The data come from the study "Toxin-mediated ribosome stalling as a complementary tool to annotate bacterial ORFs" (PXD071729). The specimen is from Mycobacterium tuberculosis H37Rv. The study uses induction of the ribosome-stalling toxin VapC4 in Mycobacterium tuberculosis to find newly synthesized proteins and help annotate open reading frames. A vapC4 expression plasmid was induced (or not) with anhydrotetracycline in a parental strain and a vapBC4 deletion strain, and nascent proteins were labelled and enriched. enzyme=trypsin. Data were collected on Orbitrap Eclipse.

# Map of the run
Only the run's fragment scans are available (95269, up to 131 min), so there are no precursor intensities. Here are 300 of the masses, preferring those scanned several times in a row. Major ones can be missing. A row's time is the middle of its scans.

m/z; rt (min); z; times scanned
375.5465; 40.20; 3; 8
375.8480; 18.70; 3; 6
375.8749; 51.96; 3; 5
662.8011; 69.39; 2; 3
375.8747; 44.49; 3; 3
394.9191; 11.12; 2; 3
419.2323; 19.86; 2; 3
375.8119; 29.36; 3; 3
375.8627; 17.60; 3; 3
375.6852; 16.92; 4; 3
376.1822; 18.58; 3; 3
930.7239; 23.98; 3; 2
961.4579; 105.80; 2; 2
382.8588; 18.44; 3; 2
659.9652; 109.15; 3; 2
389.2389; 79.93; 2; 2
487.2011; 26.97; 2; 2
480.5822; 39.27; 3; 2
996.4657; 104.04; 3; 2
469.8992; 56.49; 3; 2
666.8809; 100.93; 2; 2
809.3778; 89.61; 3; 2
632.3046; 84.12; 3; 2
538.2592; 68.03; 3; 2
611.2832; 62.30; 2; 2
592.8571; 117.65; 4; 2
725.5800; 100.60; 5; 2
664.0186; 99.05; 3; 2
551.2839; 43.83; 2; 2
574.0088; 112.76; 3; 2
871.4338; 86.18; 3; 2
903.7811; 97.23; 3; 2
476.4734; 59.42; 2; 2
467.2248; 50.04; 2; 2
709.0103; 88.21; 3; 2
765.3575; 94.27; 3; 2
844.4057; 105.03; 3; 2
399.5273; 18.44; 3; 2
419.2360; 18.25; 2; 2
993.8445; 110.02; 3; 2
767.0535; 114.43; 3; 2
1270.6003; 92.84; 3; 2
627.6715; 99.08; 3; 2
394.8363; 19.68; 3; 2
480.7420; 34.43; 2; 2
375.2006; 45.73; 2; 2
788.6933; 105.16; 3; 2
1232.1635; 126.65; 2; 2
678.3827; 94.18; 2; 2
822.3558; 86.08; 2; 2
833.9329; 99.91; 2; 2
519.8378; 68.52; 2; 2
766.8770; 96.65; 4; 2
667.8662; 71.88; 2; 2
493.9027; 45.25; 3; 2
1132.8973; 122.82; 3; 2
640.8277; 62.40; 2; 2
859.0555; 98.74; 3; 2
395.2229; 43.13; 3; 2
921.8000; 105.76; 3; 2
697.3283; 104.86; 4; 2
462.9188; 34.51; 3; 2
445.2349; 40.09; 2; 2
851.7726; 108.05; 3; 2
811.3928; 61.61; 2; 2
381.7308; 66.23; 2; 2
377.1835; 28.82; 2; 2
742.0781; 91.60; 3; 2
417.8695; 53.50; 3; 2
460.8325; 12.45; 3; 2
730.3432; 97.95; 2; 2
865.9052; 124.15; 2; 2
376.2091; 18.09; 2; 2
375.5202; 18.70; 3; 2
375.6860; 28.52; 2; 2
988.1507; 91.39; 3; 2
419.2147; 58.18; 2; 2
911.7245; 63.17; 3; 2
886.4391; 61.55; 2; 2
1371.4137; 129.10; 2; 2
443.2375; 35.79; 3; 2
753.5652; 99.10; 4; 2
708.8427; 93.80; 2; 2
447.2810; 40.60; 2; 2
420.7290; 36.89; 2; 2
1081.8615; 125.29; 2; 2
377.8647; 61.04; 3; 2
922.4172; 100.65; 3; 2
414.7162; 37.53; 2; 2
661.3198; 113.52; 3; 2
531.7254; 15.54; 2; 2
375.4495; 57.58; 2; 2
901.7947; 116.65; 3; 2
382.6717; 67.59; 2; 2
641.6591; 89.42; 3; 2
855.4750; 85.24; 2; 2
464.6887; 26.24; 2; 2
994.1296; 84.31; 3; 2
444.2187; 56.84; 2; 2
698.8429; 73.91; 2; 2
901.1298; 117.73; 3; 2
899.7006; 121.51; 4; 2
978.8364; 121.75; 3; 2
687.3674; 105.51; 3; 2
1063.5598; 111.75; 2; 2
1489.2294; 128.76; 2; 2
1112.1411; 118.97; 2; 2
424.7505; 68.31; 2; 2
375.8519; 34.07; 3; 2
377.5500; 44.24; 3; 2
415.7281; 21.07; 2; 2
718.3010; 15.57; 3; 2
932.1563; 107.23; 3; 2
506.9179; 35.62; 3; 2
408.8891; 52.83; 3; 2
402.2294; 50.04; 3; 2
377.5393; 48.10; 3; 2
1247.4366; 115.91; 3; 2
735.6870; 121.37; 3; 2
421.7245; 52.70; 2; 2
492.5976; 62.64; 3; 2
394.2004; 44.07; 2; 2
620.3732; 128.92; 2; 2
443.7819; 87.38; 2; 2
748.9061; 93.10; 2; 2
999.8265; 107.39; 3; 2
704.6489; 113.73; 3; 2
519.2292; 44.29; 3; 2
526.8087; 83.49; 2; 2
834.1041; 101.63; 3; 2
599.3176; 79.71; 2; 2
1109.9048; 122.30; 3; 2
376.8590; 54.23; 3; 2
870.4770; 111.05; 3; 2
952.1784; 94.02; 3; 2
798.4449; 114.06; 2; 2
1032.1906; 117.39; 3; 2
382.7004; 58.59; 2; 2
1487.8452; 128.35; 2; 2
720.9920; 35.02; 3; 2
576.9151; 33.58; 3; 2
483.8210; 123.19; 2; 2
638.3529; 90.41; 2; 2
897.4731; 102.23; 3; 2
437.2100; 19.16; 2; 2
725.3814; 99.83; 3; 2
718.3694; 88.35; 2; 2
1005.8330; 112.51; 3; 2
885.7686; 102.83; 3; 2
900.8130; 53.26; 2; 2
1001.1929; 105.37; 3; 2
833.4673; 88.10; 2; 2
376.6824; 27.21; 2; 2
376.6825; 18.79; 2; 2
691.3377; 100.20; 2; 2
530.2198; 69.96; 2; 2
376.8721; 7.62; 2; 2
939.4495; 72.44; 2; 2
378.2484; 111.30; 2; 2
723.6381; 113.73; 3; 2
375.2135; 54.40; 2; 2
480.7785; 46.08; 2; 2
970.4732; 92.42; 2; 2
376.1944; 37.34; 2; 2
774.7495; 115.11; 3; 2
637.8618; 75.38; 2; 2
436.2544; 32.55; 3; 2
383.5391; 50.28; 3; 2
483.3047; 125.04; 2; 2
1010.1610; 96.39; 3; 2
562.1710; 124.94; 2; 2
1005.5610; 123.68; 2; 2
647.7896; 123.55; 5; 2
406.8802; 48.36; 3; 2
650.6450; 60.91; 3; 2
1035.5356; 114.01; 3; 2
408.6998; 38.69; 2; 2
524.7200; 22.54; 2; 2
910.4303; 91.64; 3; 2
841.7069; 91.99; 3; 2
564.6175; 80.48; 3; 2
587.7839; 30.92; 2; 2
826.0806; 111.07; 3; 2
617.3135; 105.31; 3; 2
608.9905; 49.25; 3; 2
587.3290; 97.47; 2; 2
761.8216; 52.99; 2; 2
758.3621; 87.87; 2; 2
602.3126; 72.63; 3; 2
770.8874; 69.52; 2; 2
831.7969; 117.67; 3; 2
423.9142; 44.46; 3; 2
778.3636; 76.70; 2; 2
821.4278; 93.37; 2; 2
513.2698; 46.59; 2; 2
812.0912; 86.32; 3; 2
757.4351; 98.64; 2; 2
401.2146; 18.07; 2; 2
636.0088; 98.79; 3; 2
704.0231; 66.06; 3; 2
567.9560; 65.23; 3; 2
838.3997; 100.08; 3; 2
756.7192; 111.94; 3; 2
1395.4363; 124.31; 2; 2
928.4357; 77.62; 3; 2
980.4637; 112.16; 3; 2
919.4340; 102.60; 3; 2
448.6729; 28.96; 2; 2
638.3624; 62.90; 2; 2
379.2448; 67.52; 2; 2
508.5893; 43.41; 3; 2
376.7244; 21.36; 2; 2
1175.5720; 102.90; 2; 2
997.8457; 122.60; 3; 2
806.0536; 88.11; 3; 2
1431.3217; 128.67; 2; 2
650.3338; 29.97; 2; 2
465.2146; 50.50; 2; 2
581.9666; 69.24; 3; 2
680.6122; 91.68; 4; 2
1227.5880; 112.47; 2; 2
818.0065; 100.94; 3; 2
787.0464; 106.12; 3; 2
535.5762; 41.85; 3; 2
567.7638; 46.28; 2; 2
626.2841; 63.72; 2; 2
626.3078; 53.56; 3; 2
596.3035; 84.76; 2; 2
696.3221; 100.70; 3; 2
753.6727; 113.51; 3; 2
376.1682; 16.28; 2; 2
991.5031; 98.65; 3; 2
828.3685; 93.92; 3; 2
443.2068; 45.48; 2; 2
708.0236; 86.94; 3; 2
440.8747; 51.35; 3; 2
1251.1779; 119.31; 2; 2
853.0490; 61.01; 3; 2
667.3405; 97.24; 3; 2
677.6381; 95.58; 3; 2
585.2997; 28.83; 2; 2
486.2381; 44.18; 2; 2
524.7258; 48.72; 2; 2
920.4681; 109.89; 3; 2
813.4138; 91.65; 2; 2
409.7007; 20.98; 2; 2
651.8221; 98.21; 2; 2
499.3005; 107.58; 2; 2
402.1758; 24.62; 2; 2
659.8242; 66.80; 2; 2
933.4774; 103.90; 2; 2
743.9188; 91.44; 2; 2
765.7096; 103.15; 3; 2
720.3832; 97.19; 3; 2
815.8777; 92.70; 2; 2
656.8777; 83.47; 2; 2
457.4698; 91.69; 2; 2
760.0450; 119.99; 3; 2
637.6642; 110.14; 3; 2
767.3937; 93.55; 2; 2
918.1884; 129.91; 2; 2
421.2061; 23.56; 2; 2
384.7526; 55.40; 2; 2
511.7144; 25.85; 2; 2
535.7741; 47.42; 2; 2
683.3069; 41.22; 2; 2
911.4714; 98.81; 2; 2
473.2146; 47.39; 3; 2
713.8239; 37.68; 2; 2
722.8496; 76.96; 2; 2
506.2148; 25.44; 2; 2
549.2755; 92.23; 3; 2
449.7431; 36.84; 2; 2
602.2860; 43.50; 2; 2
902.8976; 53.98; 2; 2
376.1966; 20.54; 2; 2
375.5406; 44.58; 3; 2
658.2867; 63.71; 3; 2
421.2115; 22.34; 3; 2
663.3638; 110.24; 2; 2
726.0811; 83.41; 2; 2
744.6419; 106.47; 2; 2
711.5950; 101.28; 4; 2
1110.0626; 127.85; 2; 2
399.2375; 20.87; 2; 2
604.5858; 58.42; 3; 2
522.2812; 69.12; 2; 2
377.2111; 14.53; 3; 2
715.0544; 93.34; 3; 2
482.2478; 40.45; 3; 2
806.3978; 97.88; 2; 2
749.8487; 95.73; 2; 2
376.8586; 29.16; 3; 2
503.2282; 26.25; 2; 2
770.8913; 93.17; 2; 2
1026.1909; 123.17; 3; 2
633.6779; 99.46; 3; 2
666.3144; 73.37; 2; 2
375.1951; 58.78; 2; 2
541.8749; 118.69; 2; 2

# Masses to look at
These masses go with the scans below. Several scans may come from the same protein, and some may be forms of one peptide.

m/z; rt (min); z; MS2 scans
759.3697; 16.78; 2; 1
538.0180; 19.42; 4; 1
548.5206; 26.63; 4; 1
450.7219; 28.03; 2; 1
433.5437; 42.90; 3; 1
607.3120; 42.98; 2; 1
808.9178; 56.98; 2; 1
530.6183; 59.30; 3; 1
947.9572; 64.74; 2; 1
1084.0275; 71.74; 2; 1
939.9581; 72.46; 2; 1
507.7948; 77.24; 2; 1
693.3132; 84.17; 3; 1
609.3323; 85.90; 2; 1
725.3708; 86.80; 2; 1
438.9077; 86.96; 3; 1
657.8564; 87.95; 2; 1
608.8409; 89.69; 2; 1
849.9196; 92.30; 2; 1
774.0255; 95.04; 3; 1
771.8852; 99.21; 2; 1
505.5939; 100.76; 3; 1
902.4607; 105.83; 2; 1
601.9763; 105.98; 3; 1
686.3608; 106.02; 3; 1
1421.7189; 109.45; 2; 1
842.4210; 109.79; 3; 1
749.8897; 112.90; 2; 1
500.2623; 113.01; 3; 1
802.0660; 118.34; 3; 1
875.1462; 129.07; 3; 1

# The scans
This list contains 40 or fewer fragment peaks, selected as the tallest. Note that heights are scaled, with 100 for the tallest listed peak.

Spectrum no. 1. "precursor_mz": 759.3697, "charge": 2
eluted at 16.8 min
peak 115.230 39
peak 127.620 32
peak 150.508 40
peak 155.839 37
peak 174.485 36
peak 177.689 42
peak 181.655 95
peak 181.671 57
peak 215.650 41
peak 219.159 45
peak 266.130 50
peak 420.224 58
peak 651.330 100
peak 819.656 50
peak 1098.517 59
Proposed peptide: TDRPGKPGSSDTSGR (60%); else another sequence or form (40%)
Source protein: ATP synthase subunit beta (atpD, P9WPU5), if the peptide is right
Ion assignments: 420.22 y4; 651.33 y13^2; 1098.52 b11

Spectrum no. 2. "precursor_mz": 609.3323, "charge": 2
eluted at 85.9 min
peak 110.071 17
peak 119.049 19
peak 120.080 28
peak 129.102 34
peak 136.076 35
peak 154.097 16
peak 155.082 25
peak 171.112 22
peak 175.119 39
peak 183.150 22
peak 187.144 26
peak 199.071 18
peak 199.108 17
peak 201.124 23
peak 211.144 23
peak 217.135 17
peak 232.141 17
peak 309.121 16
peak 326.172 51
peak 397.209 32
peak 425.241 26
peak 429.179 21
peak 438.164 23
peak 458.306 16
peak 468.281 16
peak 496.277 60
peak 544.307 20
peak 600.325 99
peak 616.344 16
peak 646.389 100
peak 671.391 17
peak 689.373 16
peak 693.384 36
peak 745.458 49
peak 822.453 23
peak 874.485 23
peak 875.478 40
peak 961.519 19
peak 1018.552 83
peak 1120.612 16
Proposed peptide: QAGSEVSTLLGR (90%)
Source protein: ATP synthase subunit beta (atpD, P9WPU5)
Ion assignments: 175.12 y1; 232.14 y2; 458.31 y4; 600.33 parent-H2O^2; 646.39 y6; 745.46 y7; 961.52 y9; 1018.55 y10

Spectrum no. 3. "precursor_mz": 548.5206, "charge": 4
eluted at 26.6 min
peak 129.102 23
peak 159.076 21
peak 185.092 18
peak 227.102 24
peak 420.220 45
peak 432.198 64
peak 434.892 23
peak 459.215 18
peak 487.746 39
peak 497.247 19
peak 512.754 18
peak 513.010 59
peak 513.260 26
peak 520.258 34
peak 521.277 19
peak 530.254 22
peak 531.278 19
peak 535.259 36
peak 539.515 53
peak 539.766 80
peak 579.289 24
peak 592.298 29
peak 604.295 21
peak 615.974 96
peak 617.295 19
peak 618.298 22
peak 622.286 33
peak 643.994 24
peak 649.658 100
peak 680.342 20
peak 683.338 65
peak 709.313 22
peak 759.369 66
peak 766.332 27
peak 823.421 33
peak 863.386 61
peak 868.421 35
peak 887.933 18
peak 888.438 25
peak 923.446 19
Proposed peptide: (+42.01)-TTTAEKTDRPGKPGSSDTSGR (99%)
Source protein: ATP synthase subunit beta (atpD, P9WPU5)
Ion assignments: 227.10 b2-H2O; 420.22 y4; 432.20 y9^2; 512.75 y20^4; 592.30 y17^3; 615.97 y18^3; 622.29 y6; 649.66 y19^3; 683.34 y20^3; 709.31 y7; 759.37 y15^2; 766.33 y8; 823.42 y16^2; 863.39 y9; 887.93 y17^2; 888.44 y17^2 iso1; 923.45 y18^2

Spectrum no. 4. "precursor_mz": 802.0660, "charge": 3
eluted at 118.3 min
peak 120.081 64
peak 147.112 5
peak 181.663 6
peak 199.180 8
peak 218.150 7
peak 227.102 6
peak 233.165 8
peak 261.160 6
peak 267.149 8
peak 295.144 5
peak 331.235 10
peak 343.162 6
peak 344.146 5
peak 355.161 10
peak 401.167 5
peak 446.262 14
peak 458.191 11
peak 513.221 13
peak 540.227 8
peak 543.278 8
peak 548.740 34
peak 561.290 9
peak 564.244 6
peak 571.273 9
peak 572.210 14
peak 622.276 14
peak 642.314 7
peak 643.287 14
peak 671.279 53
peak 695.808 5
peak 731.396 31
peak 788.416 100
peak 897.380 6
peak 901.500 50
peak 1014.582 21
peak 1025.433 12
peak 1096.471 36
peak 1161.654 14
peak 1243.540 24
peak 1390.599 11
Proposed peptide: GDFDHVPEQAFFLIGGLDDLAK (99%)
Source protein: ATP synthase subunit beta (atpD, P9WPU5)
Ion assignments: 120.08 immonium F; 147.11 y1; 218.15 y2; 227.10 internal-PE; 233.17 internal-FL-CO; 261.16 internal-FL; 267.15 internal-FF-CO; 295.14 internal-FF; 331.24 y3; 343.16 internal-GGLD; 344.15 internal-LDD; 355.16 internal-PEQ; 401.17 internal-GLDD; 446.26 y4; 513.22 b9^2; 540.23 b10-NH3^2; 543.28 y5-H2O; 548.74 b10^2; 561.29 y5; 572.21 b5; 622.28 b11^2; 643.29 a6; 671.28 b6; 695.81 b12^2; 731.40 y7; 788.42 y8; 897.38 b8; 901.50 y9; 1014.58 y10; 1025.43 b9; 1096.47 b10; 1161.65 y11; 1243.54 b11; 1390.60 b12

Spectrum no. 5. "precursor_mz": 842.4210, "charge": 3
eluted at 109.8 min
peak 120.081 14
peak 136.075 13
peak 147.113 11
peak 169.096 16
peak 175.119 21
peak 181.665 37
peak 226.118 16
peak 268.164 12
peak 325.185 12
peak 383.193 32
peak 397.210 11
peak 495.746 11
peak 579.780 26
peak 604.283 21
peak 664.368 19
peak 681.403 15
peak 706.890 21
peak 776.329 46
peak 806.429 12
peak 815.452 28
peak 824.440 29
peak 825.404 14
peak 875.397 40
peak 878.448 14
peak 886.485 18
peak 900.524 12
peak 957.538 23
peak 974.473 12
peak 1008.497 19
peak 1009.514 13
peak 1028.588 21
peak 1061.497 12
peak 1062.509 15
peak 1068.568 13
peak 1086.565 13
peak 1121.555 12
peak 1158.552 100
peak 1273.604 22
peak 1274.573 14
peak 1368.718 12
Proposed peptide: PAVDPLASSSTILDPSVVGDEHYR (99%)
Source protein: ATP synthase subunit beta (atpD, P9WPU5)
Ion assignments: 136.08 immonium Y; 169.10 b2; 175.12 y1; 268.16 b3; 383.19 b4; 397.21 internal-DPLA; 579.78 y10^2; 604.28 y4; 664.37 b7; 776.33 y6; 875.40 y7; 974.47 y8; 1008.50 b11-H2O; 1061.50 y9; 1062.51 y9 iso1; 1158.55 y10

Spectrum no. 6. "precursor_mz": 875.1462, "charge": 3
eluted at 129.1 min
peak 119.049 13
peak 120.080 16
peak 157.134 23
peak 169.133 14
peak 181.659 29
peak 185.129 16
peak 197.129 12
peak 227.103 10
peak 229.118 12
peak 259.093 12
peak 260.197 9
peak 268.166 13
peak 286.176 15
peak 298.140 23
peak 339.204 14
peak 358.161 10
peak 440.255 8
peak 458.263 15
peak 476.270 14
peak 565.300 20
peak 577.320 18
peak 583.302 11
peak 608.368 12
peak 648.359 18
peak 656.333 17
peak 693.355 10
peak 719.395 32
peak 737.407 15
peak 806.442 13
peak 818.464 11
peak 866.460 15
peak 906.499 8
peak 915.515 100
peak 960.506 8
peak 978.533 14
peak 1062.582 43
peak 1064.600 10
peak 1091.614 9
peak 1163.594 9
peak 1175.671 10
Proposed peptide: ALTPEAPGIAGIVEELFPVAATTDLK (99%)
Source protein: Uncharacterized protein (Rv1874, O07755)
Ion assignments: 120.08 immonium F; 157.13 a2; 169.13 internal-PV-CO; 185.13 b2; 197.13 internal-PV; 227.10 internal-PE; 229.12 internal-VE; 259.09 internal-EE; 260.20 y2; 268.17 b3-H2O; 286.18 b3; 298.14 internal-PEA; 339.20 internal-APGI; 358.16 internal-VEE; 458.26 y9^2; 476.27 y4; 565.30 b6-H2O; 577.32 y5; 583.30 b6; 648.36 y6; 719.40 y7; 818.46 y8; 915.52 y9; 960.51 b11-H2O; 978.53 b11; 1062.58 y10; 1091.61 b12; 1175.67 y11

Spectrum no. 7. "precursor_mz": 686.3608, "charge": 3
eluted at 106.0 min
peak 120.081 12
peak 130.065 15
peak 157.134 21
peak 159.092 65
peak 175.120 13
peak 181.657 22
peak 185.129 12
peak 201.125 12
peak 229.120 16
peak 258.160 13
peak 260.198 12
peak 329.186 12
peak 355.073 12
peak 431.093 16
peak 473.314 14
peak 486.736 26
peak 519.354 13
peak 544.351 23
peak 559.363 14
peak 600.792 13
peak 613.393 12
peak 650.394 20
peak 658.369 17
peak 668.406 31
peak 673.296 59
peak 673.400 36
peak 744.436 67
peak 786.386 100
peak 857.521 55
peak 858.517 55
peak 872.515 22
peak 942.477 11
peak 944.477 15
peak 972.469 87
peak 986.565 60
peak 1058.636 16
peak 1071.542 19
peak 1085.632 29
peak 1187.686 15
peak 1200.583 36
Proposed peptide: TREGNDLWVELAEANVLK (99%)
Source protein: ATP synthase subunit beta (atpD, P9WPU5)
Ion assignments: 157.13 internal-LA-CO; 159.09 immonium W; 185.13 internal-LA; 201.13 internal-DL-CO; 229.12 internal-DL; 258.16 b2; 260.20 y2; 473.31 y4; 486.74 b8^2; 544.35 y5; 600.79 b10^2; 673.30 b6; 673.40 y6; 744.44 y7; 786.39 b7; 857.52 y8; 858.52 y8 iso1; 944.48 a8; 972.47 b8; 986.57 y9; 1071.54 b9; 1085.63 y10; 1200.58 b10

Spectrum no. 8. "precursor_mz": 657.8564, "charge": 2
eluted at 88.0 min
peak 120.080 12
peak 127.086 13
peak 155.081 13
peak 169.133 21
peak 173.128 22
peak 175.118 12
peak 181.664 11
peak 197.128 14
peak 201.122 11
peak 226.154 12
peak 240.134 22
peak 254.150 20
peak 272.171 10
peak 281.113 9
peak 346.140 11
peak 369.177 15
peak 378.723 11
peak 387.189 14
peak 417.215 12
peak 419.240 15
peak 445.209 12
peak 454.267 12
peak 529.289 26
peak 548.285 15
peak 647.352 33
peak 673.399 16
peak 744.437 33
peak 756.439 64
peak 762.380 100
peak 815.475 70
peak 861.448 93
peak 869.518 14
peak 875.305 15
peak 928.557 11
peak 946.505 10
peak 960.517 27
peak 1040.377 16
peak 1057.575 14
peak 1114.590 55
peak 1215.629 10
Proposed peptide: VTGPVVDVEFPR (99%)
Source protein: ATP synthase subunit beta (atpD, P9WPU5)
Ion assignments: 120.08 immonium F; 127.09 internal-GP-CO; 155.08 internal-GP; 169.13 internal-PV-CO; 173.13 a2; 175.12 y1; 197.13 internal-PV; 201.12 b2; 240.13 b3-H2O; 254.15 internal-GPV; 272.17 y2; 419.24 y3; 454.27 b5; 529.29 y9^2; 548.29 y4; 647.35 y5; 762.38 y6; 861.45 y7; 960.52 y8; 1057.58 y9; 1114.59 y10; 1215.63 y11
Looks chimeric with: GLDTIAATGNILR, 2+, precursor 657.87. Ions: 387.19 b4; 673.40 y6; 744.44 y7; 815.48 y8; 928.56 y9

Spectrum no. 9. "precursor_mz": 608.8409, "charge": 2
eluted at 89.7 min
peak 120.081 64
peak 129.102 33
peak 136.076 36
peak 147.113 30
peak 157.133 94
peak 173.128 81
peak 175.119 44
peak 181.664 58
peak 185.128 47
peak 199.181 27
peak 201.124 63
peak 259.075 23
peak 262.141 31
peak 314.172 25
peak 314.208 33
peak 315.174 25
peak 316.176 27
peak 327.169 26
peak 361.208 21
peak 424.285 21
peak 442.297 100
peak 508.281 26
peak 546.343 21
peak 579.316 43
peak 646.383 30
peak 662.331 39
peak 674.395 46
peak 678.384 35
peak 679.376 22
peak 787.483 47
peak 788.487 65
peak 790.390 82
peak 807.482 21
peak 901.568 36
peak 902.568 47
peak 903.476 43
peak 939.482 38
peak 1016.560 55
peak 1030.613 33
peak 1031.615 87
Proposed peptide: TVLIQEMINR (99%)
Source protein: ATP synthase subunit beta (atpD, P9WPU5)
Ion assignments: 173.13 a2; 175.12 y1; 201.12 b2; 314.21 b3; 662.33 y5; 790.39 y6; 903.48 y7; 1016.56 y8

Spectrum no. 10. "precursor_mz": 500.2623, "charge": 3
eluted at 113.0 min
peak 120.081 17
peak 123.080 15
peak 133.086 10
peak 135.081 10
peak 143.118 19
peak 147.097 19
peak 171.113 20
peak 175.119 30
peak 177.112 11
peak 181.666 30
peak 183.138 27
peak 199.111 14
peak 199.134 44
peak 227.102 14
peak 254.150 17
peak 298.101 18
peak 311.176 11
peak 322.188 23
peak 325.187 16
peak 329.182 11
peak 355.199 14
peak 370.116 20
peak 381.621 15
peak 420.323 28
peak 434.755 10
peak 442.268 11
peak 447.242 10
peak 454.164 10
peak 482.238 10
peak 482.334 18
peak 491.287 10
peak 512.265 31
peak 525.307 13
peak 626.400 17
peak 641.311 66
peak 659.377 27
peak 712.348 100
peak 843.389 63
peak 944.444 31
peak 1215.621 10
Proposed peptide: VALSALTMAEW(+3.99)FR (90%)
Source protein: ATP synthase subunit beta (atpD, P9WPU5)
Ion assignments: 120.08 immonium F; 143.12 a2; 171.11 b2; 175.12 y1; 322.19 y2; 442.27 b5; 512.27 y3; 641.31 y4; 712.35 y5; 843.39 y6; 944.44 y7

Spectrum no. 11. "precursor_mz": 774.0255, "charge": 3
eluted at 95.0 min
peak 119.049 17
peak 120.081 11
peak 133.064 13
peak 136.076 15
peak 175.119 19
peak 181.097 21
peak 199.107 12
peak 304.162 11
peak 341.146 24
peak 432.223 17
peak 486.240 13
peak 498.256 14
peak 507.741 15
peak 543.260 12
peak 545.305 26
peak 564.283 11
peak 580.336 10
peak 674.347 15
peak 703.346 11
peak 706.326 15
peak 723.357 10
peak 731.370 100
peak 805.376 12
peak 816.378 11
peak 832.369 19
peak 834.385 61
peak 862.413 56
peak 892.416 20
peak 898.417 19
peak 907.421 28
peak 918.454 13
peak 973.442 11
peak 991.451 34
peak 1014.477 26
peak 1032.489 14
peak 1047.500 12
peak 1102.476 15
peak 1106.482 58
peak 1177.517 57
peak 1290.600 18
Proposed peptide: M(+15.99)PS(-18.01)AVGYQPTLADEMGELQER (50%); else M(+15.99)PSAVGYQPT(-18.01)LADEMGELQER (30%); else another sequence or form (20%)
Source protein: ATP synthase subunit beta (atpD, P9WPU5), if the peptide is right
Ion assignments (first sequence): 136.08 immonium Y; 175.12 y1; 181.10 b2-CH4SO; 199.11 internal-PT; 304.16 y2; 432.22 y3; 498.26 internal-PTLAD; 545.31 y4; 674.35 y5; 731.37 y6; 832.37 b8; 862.41 y7; 973.44 y8-H2O; 991.45 y8; 1106.48 y9; 1177.52 y10; 1290.60 y11

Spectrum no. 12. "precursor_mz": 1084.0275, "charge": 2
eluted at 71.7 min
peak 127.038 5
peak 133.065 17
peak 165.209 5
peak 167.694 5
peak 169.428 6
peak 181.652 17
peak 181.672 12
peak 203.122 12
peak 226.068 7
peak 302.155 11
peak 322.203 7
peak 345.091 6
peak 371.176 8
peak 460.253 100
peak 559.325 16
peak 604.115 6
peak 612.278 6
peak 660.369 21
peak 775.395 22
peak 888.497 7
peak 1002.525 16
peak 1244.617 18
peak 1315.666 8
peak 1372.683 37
Proposed peptide: MVASTSAFGANQNIDTVPTSR (90%)
Source protein: Uncharacterized protein (Rv1874, O07755)
Ion assignments: 203.12 a2; 302.16 b3; 371.18 b4-H2O; 460.25 y4; 559.33 y5; 660.37 y6; 775.40 y7; 1002.53 y9; 1244.62 y11; 1315.67 y12; 1372.68 y13

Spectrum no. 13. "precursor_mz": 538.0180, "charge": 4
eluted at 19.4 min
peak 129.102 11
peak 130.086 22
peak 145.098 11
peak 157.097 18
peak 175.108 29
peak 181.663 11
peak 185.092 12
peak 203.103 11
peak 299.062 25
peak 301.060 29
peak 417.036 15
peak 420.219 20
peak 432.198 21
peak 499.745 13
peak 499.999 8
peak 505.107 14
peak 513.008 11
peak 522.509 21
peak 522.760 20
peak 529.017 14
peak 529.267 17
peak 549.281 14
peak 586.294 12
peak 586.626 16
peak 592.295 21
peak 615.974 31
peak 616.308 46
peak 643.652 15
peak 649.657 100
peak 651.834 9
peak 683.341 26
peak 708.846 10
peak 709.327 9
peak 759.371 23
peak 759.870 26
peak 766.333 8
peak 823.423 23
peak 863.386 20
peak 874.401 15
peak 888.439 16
Relative to scan 3, the neutral mass is about 42.01 Da lighter. Shared peaks include scan 3's y9, y9^2, y15^2, y16^2, y17^3, y18^3, y19^3 and y20^3.
Proposed peptide: TTTAEKTDRPGKPGSSDTSGR (99%)
Source protein: ATP synthase subunit beta (atpD, P9WPU5)
Ion assignments: 175.11 a2; 185.09 b2-H2O; 203.10 b2; 420.22 y4; 432.20 y9^2; 549.28 y16^3; 592.30 y17^3; 615.97 y18^3; 616.31 y18^3 iso1; 649.66 y19^3; 683.34 y20^3; 708.85 y14^2; 759.37 y15^2; 759.87 y15^2 iso1; 766.33 y8; 823.42 y16^2; 863.39 y9

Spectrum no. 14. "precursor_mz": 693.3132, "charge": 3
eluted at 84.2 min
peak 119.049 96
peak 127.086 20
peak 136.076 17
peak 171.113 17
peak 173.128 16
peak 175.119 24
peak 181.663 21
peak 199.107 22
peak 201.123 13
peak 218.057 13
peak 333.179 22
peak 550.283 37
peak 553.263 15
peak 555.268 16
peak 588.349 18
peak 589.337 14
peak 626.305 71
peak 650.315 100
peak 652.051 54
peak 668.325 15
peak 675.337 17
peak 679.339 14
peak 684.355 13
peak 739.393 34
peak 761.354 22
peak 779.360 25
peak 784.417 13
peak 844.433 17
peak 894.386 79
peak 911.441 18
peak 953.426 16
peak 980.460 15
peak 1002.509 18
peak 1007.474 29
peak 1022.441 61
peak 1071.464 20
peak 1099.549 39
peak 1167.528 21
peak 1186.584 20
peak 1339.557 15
Proposed peptide: GHVFNALGDC(+57.02)LDEPGYGEK (99%)
Source protein: ATP synthase subunit beta (atpD, P9WPU5)
Ion assignments: 136.08 immonium Y; 171.11 internal-LG; 333.18 y3; 553.26 y5; 555.27 b5; 626.31 b6; 650.32 y6; 739.39 b7; 761.35 y7-H2O; 779.36 y7; 894.39 y8; 911.44 b9; 1007.47 y9; 1071.46 b10; 1167.53 b11-NH3; 1339.56 y12

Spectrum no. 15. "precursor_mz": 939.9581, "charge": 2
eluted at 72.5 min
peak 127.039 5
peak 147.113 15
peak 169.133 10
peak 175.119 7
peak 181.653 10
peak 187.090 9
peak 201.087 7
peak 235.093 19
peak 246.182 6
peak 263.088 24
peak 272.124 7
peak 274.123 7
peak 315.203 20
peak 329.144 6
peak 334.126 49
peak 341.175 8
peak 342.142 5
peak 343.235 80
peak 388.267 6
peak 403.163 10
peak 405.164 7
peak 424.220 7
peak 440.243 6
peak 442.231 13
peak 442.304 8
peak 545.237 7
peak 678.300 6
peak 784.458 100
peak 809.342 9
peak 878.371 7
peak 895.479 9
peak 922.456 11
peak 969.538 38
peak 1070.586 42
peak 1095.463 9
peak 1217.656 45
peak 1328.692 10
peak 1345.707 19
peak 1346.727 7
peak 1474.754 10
Proposed peptide: MMAAEQFTGQPGSTVPVK (99%)
Source protein: ATP synthase subunit beta (atpD, P9WPU5)
Ion assignments: 147.11 y1; 201.09 internal-AE; 235.09 a2; 246.18 y2; 263.09 b2; 272.12 internal-AAE; 274.12 internal-MAA; 329.14 internal-AEQ; 334.13 b3; 343.24 y3; 403.16 internal-MAAE; 405.16 b4; 442.23 internal-PGSTV; 442.30 y4; 784.46 y8; 969.54 y10; 1070.59 y11; 1095.46 b10; 1217.66 y12; 1328.69 y13-NH3; 1345.71 y13; 1474.75 y14

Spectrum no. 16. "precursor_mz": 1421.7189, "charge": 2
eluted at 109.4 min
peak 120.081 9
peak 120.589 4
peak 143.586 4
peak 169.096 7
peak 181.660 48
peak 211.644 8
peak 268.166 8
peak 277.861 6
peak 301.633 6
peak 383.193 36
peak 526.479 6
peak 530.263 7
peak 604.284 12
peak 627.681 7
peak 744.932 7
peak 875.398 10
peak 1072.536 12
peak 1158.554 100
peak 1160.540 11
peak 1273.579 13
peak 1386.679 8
Compared with scan 5, this peptide measures about 317.18 Da heavier. Recurring here: scan 5's y4, y7 and y10.
Proposed peptide: GIFPAVDPLASSSTILDPSVVGDEHYR (60%); else another sequence or form (40%)
Source protein: ATP synthase subunit beta (atpD, P9WPU5), if the peptide is right
Ion assignments: 120.08 immonium F; 169.10 internal-PA; 268.17 internal-PAV; 383.19 internal-PAVD; 604.28 y4; 875.40 y7; 1158.55 y10; 1273.58 y11

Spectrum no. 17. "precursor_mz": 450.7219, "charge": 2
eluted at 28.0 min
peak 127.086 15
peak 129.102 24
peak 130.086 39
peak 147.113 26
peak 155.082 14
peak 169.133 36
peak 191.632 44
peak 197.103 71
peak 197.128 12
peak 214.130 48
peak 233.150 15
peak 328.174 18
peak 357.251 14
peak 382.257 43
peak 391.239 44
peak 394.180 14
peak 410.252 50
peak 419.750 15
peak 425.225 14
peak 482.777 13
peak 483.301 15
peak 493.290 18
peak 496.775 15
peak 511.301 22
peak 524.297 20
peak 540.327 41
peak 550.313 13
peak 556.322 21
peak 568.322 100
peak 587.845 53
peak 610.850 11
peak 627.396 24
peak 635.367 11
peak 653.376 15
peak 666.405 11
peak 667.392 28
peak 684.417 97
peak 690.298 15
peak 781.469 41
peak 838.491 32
Proposed peptide: LPGGC(+57.02)GSPR (90%)
Source protein: SnoaL-like domain-containing protein (Rv3172c, O53322)
Ion assignments: 394.18 y8^2; 690.30 y7
Looks chimeric with: GRPVTGPGNRPLK, 3+, precursor 450.27. Ions: 147.11 y1; 214.13 b2; 357.25 y3; 410.25 b4; 511.30 b5; 568.32 b6; 627.40 y5; 684.42 y6; 781.47 y7; 838.49 y8

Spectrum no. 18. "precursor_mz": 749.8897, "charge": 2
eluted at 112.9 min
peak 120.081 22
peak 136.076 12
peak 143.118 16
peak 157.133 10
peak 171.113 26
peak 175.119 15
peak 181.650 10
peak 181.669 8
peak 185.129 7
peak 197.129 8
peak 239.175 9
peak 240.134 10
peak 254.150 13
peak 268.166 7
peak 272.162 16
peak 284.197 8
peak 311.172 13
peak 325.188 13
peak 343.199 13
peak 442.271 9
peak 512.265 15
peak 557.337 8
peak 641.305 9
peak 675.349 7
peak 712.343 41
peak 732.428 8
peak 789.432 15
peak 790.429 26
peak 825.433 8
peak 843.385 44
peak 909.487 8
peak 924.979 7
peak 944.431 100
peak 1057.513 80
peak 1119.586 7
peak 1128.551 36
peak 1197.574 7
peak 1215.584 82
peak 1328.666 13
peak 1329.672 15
Same neutral mass as scan 10, at another charge and at about the same time. The peaks in common include that scan's b2, b5, y1, y3, y4, y5, y6 and y7.
Proposed peptide: VALSALTMAEW(+3.99)FR (90%)
Source protein: ATP synthase subunit beta (atpD, P9WPU5)
Ion assignments: 120.08 immonium F; 143.12 a2; 157.13 internal-AL-CO; 171.11 b2; 175.12 y1; 185.13 internal-AL; 254.15 internal-ALS-H2O; 272.16 internal-ALS; 284.20 b3; 343.20 internal-ALSA; 442.27 b5; 512.27 y3; 641.31 y4; 712.34 y5; 843.39 y6; 944.43 y7; 1057.51 y8; 1128.55 y9; 1197.57 y10-H2O; 1215.58 y10; 1328.67 y11; 1329.67 y11 iso1

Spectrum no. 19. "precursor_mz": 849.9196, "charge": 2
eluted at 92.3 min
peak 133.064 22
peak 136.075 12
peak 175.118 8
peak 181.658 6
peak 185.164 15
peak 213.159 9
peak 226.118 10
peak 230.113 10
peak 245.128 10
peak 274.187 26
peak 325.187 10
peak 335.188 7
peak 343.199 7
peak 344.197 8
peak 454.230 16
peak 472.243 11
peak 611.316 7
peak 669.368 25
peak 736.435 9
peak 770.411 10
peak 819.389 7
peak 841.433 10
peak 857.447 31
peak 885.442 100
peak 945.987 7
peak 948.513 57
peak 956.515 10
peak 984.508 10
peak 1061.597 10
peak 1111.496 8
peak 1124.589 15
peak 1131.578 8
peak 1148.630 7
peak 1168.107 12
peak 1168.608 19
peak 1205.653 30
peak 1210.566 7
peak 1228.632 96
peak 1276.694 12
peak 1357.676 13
Proposed peptide: GSDYAGSLPDAITIYR (90%)
Source protein: Uncharacterized protein (Rv3836, P96242)
Ion assignments: 136.08 immonium Y; 175.12 y1; 736.44 y6; 948.51 y8; 1061.60 y9; 1148.63 y10; 1205.65 y11; 1276.69 y12
Looks chimeric with: QTLEPFVPGGGDLDVR, 2+, precursor 850.44. Ions: 230.11 b2; 274.19 y2; 343.20 b3; 472.24 b4; 885.44 y9; 984.51 y10; 1131.58 y11; 1228.63 y12; 1357.68 y13

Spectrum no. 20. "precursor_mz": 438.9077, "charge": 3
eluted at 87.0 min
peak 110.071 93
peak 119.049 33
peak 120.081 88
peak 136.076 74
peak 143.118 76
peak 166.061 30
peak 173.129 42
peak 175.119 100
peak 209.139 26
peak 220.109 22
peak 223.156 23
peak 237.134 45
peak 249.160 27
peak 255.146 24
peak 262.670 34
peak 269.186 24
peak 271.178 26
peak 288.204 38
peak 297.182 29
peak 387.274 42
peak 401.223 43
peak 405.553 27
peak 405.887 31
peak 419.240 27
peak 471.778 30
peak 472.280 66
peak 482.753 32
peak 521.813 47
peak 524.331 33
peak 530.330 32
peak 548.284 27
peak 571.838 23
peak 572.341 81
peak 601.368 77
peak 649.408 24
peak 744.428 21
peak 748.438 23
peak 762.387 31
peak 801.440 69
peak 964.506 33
Proposed peptide: VHLYGGYHVLR with an M+1 precursor (90%)
Source protein: Putative short-chain type dehydrogenase/reductase Rv0148 (Rv0148, P96825)
Ion assignments: 110.07 immonium H; 136.08 immonium Y; 175.12 y1; 209.14 a2; 237.13 b2; 262.67 y4^2; 271.18 y2-NH3; 288.20 y2; 387.27 y3; 401.22 y7^2; 405.55 y10^3; 405.89 y10^3 iso1; 482.75 y8^2; 524.33 y4; 744.43 y6; 801.44 y7; 964.51 y8

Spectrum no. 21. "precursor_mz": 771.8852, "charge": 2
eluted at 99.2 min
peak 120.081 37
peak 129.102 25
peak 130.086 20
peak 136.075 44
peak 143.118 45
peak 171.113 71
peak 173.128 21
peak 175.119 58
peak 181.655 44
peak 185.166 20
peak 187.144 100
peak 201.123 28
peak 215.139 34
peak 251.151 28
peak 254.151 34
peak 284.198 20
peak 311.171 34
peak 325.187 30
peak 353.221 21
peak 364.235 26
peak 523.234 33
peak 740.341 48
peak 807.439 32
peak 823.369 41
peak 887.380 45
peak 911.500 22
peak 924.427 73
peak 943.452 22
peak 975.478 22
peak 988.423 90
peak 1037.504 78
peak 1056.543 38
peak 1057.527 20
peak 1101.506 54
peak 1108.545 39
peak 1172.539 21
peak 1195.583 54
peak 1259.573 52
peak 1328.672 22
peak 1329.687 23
Against scan 10, this peptide measures about 43.99 Da heavier. The peaks in common include that scan's b2 and y1. Moved by the same mass: that scan's y6 to 887.38, y7 to 988.42.
Proposed peptide: VALSALTM(+15.99)AEW(+31.99)FR (85%); else another sequence or form (15%)
Source protein: ATP synthase subunit beta (atpD, P9WPU5)
Ion assignments: 120.08 immonium F; 143.12 a2; 171.11 b2; 175.12 y1; 284.20 b3; 353.22 b4-H2O; 523.23 y3-NH3; 740.34 y5; 887.38 y6; 924.43 y7-CH4SO; 988.42 y7; 1037.50 y8-CH4SO; 1101.51 y8; 1108.55 y9-CH4SO; 1172.54 y9; 1195.58 y10-CH4SO; 1259.57 y10

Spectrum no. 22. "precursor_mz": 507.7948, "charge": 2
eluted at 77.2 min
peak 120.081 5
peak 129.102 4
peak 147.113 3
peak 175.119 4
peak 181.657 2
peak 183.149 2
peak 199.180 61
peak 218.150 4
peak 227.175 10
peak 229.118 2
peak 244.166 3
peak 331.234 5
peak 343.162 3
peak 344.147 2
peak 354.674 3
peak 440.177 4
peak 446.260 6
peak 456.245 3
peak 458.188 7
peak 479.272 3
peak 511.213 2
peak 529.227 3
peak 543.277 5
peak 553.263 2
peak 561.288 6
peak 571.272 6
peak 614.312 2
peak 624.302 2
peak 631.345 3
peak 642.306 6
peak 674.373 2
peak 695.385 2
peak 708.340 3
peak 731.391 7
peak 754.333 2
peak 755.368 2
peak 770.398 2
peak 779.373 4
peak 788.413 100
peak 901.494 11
Relative to scan 4, the neutral mass is about 1389.60 Da lighter. Shared peaks include that scan's y1, y2, y3, y4, y5, y7, y8 and y9.
Proposed peptide: LIGGLDDLAK (99%)
Source protein: ATP synthase subunit beta (atpD, P9WPU5)
Ion assignments: 129.10 y1-H2O; 147.11 y1; 199.18 a2; 218.15 y2; 227.18 b2; 229.12 internal-LD; 331.23 y3; 343.16 internal-GGLD; 344.15 internal-LDD; 446.26 y4; 543.28 y5-H2O; 561.29 y5; 674.37 y6; 731.39 y7; 770.40 y8-H2O; 788.41 y8; 901.49 y9

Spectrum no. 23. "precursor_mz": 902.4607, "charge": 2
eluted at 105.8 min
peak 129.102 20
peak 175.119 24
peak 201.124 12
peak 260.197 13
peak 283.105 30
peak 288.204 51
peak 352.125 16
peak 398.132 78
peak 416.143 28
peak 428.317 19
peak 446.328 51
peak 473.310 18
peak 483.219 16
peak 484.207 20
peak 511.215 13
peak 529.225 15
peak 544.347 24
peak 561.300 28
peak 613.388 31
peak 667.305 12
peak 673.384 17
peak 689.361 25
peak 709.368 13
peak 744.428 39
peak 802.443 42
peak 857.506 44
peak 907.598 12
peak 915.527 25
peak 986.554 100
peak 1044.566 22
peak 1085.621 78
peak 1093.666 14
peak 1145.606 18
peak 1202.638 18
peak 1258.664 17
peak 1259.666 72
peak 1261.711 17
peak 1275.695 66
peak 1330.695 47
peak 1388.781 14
Against scan 7, the neutral mass is about 253.15 Da lighter. Shared peaks include that scan's y2, y4, y5, y6, y7, y8, y9 and y10.
Proposed peptide: EGNDLW(+3.99)VELAEANVLK (90%)
Source protein: ATP synthase subunit beta (atpD, P9WPU5)
Ion assignments: 129.10 y1-H2O; 260.20 y2; 283.11 b3-H2O; 398.13 b4-H2O; 416.14 b4; 473.31 y4; 511.22 b5-H2O; 529.23 b5; 544.35 y5; 673.38 y6; 744.43 y7; 857.51 y8; 986.55 y9; 1085.62 y10; 1258.66 y11-NH3; 1275.70 y11; 1388.78 y12

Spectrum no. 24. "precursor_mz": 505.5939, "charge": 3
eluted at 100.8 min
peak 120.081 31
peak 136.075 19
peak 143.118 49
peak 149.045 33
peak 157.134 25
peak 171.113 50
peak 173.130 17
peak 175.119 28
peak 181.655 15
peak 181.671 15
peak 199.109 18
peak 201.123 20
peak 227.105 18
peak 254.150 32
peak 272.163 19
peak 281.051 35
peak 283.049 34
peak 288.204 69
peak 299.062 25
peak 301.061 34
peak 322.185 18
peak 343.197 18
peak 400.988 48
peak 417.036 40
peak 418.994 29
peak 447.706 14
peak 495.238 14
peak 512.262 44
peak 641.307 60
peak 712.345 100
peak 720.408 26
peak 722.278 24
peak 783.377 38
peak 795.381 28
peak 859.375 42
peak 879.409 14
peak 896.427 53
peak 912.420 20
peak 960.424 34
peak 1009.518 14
Relative to scan 10, this peptide measures about 15.99 Da heavier. The peaks in common include scan 10's b2, y1, y2, y3, y4 and y5. Moved by the same mass: scan 10's y6 to 859.38, y7 to 960.42.
Proposed peptide: VALSALTM(+15.99)AEW(+3.99)FR (90%)
Source protein: ATP synthase subunit beta (atpD, P9WPU5)
Ion assignments: 120.08 immonium F; 143.12 a2; 171.11 b2; 175.12 y1; 322.19 y2; 343.20 internal-ALSA; 495.24 y3-NH3; 512.26 y3; 641.31 y4; 712.35 y5; 795.38 y6-CH4SO; 859.38 y6; 896.43 y7-CH4SO; 960.42 y7

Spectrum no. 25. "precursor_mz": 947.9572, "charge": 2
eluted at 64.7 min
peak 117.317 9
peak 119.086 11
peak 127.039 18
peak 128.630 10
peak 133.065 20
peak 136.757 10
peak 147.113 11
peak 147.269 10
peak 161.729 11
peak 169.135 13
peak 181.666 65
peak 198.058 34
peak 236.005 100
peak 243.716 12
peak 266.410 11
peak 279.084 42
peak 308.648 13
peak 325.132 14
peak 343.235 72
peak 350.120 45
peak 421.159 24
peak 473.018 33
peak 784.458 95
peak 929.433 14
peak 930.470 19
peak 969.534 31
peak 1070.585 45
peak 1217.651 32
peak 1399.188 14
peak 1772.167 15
Against scan 15, this peptide measures about 16.00 Da heavier. Recurring here: that scan's y1, y3, y8, y10, y11 and y12. Moved by the same mass: scan 15's b2 to 279.08, b3 to 350.12, b4 to 421.16.
Proposed peptide: M(+15.99)MAAEQFTGQPGSTVPVK (50%); else MM(+15.99)AAEQFTGQPGSTVPVK (45%)
Source protein: ATP synthase subunit beta (atpD, P9WPU5)
Ion assignments (first sequence): 147.11 y1; 279.08 b2; 343.24 y3; 350.12 b3; 421.16 b4; 784.46 y8; 969.53 y10; 1070.59 y11; 1217.65 y12

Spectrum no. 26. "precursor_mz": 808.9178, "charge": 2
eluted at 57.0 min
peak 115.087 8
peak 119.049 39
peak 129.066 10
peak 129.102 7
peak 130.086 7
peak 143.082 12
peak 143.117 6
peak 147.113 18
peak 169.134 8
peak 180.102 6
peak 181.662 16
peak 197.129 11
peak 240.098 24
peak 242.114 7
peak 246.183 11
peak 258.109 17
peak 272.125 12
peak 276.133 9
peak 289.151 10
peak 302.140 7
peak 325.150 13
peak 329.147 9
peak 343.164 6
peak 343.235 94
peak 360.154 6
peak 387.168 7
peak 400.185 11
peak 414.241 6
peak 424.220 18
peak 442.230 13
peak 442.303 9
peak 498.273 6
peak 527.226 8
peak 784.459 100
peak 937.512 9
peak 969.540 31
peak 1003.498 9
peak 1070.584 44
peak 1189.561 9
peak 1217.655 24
Relative to scan 15, this peptide measures about 262.08 Da lighter. Shared peaks include scan 15's y1, y2, y3, y4, y8, y10, y11 and y12. Moved by the same mass: that scan's b4 to 143.08 (b2 here).
Proposed peptide: AAEQFTGQPGSTVPVK (99%)
Source protein: ATP synthase subunit beta (atpD, P9WPU5)
Ion assignments: 115.09 a2; 129.10 y1-H2O; 130.09 y1-NH3; 143.08 b2; 147.11 y1; 169.13 internal-VP-CO; 197.13 internal-VP; 240.10 internal-EQ-H2O; 242.11 internal-PGS; 246.18 y2; 258.11 internal-EQ; 272.13 b3; 276.13 internal-QF; 329.15 internal-AEQ; 343.16 internal-PGST; 343.24 y3; 400.19 b4; 442.23 internal-PGSTV; 442.30 y4; 784.46 y8; 969.54 y10; 1070.58 y11; 1217.66 y12

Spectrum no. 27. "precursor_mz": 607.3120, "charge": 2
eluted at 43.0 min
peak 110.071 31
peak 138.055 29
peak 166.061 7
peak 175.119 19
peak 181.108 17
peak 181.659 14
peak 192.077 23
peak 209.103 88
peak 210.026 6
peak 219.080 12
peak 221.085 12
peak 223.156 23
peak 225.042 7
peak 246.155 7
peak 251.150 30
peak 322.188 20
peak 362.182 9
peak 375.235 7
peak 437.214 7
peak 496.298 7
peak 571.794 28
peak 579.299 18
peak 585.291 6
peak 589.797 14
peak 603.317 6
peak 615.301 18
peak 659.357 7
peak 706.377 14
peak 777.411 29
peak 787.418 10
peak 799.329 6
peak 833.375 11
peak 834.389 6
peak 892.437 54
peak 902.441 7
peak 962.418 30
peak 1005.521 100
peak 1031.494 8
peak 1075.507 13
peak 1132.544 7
Proposed peptide: AHLDATTELSR (99%)
Source protein: ATP synthase subunit beta (atpD, P9WPU5)
Ion assignments: 110.07 immonium H; 175.12 y1; 181.11 a2; 209.10 b2; 223.16 internal-HL-CO; 251.15 internal-HL; 322.19 b3; 375.24 y3; 437.21 b4; 571.79 y10^2; 706.38 y6; 777.41 y7; 892.44 y8; 1005.52 y9

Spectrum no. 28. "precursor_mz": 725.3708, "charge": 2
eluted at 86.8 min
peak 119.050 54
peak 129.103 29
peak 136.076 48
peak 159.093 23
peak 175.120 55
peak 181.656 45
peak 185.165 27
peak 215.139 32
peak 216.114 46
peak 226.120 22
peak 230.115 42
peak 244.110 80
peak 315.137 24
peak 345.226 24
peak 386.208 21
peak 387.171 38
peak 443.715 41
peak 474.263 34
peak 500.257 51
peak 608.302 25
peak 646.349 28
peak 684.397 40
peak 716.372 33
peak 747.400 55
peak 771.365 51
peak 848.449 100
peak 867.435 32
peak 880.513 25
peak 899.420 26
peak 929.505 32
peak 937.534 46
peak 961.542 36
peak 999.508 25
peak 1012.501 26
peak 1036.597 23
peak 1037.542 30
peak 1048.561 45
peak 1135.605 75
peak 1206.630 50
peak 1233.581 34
Proposed peptide: GWASSLTTTAELGR (99%)
Source protein: SnoaL-like domain-containing protein (Rv0333, O33273)
Ion assignments: 159.09 immonium W; 175.12 y1; 215.14 internal-LT; 216.11 a2; 244.11 b2; 345.23 y3; 474.26 y4; 646.35 y6; 716.37 parent-H2O^2; 747.40 y7; 848.45 y8; 961.54 y9; 1048.56 y10; 1135.61 y11; 1206.63 y12

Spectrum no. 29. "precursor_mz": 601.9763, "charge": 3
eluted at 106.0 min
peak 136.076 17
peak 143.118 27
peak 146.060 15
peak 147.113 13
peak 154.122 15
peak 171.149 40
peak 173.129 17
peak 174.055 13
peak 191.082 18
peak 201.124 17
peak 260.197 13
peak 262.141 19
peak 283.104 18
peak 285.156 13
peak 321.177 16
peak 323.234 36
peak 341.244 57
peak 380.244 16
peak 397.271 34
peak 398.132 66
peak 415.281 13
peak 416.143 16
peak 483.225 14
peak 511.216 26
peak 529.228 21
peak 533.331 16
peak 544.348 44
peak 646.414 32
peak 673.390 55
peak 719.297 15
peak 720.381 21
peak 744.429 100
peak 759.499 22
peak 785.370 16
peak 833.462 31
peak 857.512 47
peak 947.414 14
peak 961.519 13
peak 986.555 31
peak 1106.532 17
The same neutral mass as scan 23, in a different charge state and at about the same time. Shared peaks include scan 23's b4, b5, y2, y5, y6, y7, y8 and y9.
Proposed peptide: EGNDLW(+3.99)VELAEANVLK (90%)
Source protein: ATP synthase subunit beta (atpD, P9WPU5)
Ion assignments: 147.11 y1; 260.20 y2; 283.10 b3-H2O; 285.16 internal-ANV; 398.13 b4-H2O; 416.14 b4; 511.22 b5-H2O; 529.23 b5; 544.35 y5; 673.39 y6; 719.30 b6; 744.43 y7; 857.51 y8; 947.41 b8; 986.56 y9

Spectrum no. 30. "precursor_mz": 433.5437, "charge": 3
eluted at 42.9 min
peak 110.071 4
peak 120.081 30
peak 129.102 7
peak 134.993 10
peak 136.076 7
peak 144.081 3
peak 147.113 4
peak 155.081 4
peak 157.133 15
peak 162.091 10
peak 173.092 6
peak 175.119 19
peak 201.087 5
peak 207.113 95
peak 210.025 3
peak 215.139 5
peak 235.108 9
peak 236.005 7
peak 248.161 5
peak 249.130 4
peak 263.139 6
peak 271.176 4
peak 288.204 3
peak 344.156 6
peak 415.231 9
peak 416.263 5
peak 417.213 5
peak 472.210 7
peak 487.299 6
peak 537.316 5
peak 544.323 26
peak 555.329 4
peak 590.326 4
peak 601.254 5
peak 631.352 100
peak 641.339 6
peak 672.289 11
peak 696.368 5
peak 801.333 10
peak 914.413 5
Proposed peptide: AIAELEAEHC(+57.02)R (99%)
Source protein: Uncharacterized membrane protein Rv2637 (Rv2637, P9WP07)
Ion assignments: 110.07 immonium H; 157.13 a2; 175.12 y1; 472.21 y3; 601.25 y4; 672.29 y5; 801.33 y6; 914.41 y7

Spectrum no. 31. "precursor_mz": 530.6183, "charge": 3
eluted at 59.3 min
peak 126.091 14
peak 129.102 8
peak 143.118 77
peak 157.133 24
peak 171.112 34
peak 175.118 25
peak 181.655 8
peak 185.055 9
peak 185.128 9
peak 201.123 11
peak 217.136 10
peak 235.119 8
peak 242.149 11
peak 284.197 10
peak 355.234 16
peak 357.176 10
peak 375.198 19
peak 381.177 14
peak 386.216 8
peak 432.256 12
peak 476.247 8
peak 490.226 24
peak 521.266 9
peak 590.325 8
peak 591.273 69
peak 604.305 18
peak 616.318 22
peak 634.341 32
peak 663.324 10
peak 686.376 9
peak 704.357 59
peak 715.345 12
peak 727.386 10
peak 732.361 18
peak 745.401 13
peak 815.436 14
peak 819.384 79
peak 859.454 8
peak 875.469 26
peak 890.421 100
Proposed peptide: YRPQLSIQQDSVR (90%)
Source protein: Probable conserved Mce associated transmembrane protein (Rv0176, O07420)
Ion assignments: 175.12 y1; 476.25 y4; 604.31 y5; 715.35 y6-NH3; 727.39 b6-H2O; 732.36 y6; 745.40 b6
Looks chimeric with: GLADLTDAER, 2+, precursor 530.77. Ions: 171.11 b2; 242.15 b3; 357.18 b4; 375.20 y3; 490.23 y4; 591.27 y5; 704.36 y6; 819.38 y7; 890.42 y8

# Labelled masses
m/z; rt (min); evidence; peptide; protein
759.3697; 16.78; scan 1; TDRPGKPGSSDTSGR (uncertain); atpD, if the peptide is right
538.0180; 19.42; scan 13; TTTAEKTDRPGKPGSSDTSGR; atpD
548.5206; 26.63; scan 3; (+42.01)-TTTAEKTDRPGKPGSSDTSGR; atpD
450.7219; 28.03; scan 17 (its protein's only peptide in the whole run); LPGGC(+57.02)GSPR; SnoaL-like domain-containing protein (O53322) (rests on one peptide)
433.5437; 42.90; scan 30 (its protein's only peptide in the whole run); AIAELEAEHC(+57.02)R; Rv2637 (rests on one peptide)
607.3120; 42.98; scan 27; AHLDATTELSR; atpD
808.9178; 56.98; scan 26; AAEQFTGQPGSTVPVK; atpD
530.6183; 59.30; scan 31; YRPQLSIQQDSVR; Probable conserved Mce associated transmembrane protein (O07420)
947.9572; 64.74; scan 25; M(+15.99)MAAEQFTGQPGSTVPVK (site uncertain); atpD
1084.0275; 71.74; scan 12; MVASTSAFGANQNIDTVPTSR; Uncharacterized protein (O07755)
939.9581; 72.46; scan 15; MMAAEQFTGQPGSTVPVK; atpD
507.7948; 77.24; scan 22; LIGGLDDLAK; atpD
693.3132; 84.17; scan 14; GHVFNALGDC(+57.02)LDEPGYGEK; atpD
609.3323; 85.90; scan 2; QAGSEVSTLLGR; atpD
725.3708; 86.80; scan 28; GWASSLTTTAELGR; SnoaL-like domain-containing protein (O33273)
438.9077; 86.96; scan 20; VHLYGGYHVLR with an M+1 precursor; Rv0148
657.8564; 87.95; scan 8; VTGPVVDVEFPR; atpD
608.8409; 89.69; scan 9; TVLIQEMINR; atpD
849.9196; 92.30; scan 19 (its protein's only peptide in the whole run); GSDYAGSLPDAITIYR; Uncharacterized protein (P96242) (rests on one peptide)
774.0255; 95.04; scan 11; M(+15.99)PS(-18.01)AVGYQPTLADEMGELQER (uncertain); atpD, if the peptide is right
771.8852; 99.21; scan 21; VALSALTM(+15.99)AEW(+31.99)FR; atpD
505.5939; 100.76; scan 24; VALSALTM(+15.99)AEW(+3.99)FR; atpD
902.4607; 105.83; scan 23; EGNDLW(+3.99)VELAEANVLK; atpD
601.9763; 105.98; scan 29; EGNDLW(+3.99)VELAEANVLK; atpD
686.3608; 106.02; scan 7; TREGNDLWVELAEANVLK; atpD
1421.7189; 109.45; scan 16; GIFPAVDPLASSSTILDPSVVGDEHYR (uncertain); atpD, if the peptide is right
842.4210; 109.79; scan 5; PAVDPLASSSTILDPSVVGDEHYR; atpD
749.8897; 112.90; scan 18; VALSALTMAEW(+3.99)FR; atpD
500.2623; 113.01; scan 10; VALSALTMAEW(+3.99)FR; atpD
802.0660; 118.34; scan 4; GDFDHVPEQAFFLIGGLDDLAK; atpD
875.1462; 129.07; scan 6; ALTPEAPGIAGIVEELFPVAATTDLK; Uncharacterized protein (O07755)

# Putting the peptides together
- Scans 2, 3, 4, 5, 7, 8, 9, 10, 13, 14, 15, 18, 21, 22, 23, 24, 25, 26, 27 and 29: 14 peptides of ATP synthase subunit beta (atpD, P9WPU5). These scans cover residues 2-22, 26-37, 107-125, 178-187, 205-222, 241-253, 272-283, 336-346, 355-378, 427-444 and 456-477 of its 486 residues. Scans 1, 11 and 16 may belong here too.
- Scans 6 and 12: 2 peptides of Uncharacterized protein (Rv1874, O07755). These scans cover residues 156-181 and 199-219 of its 228 residues.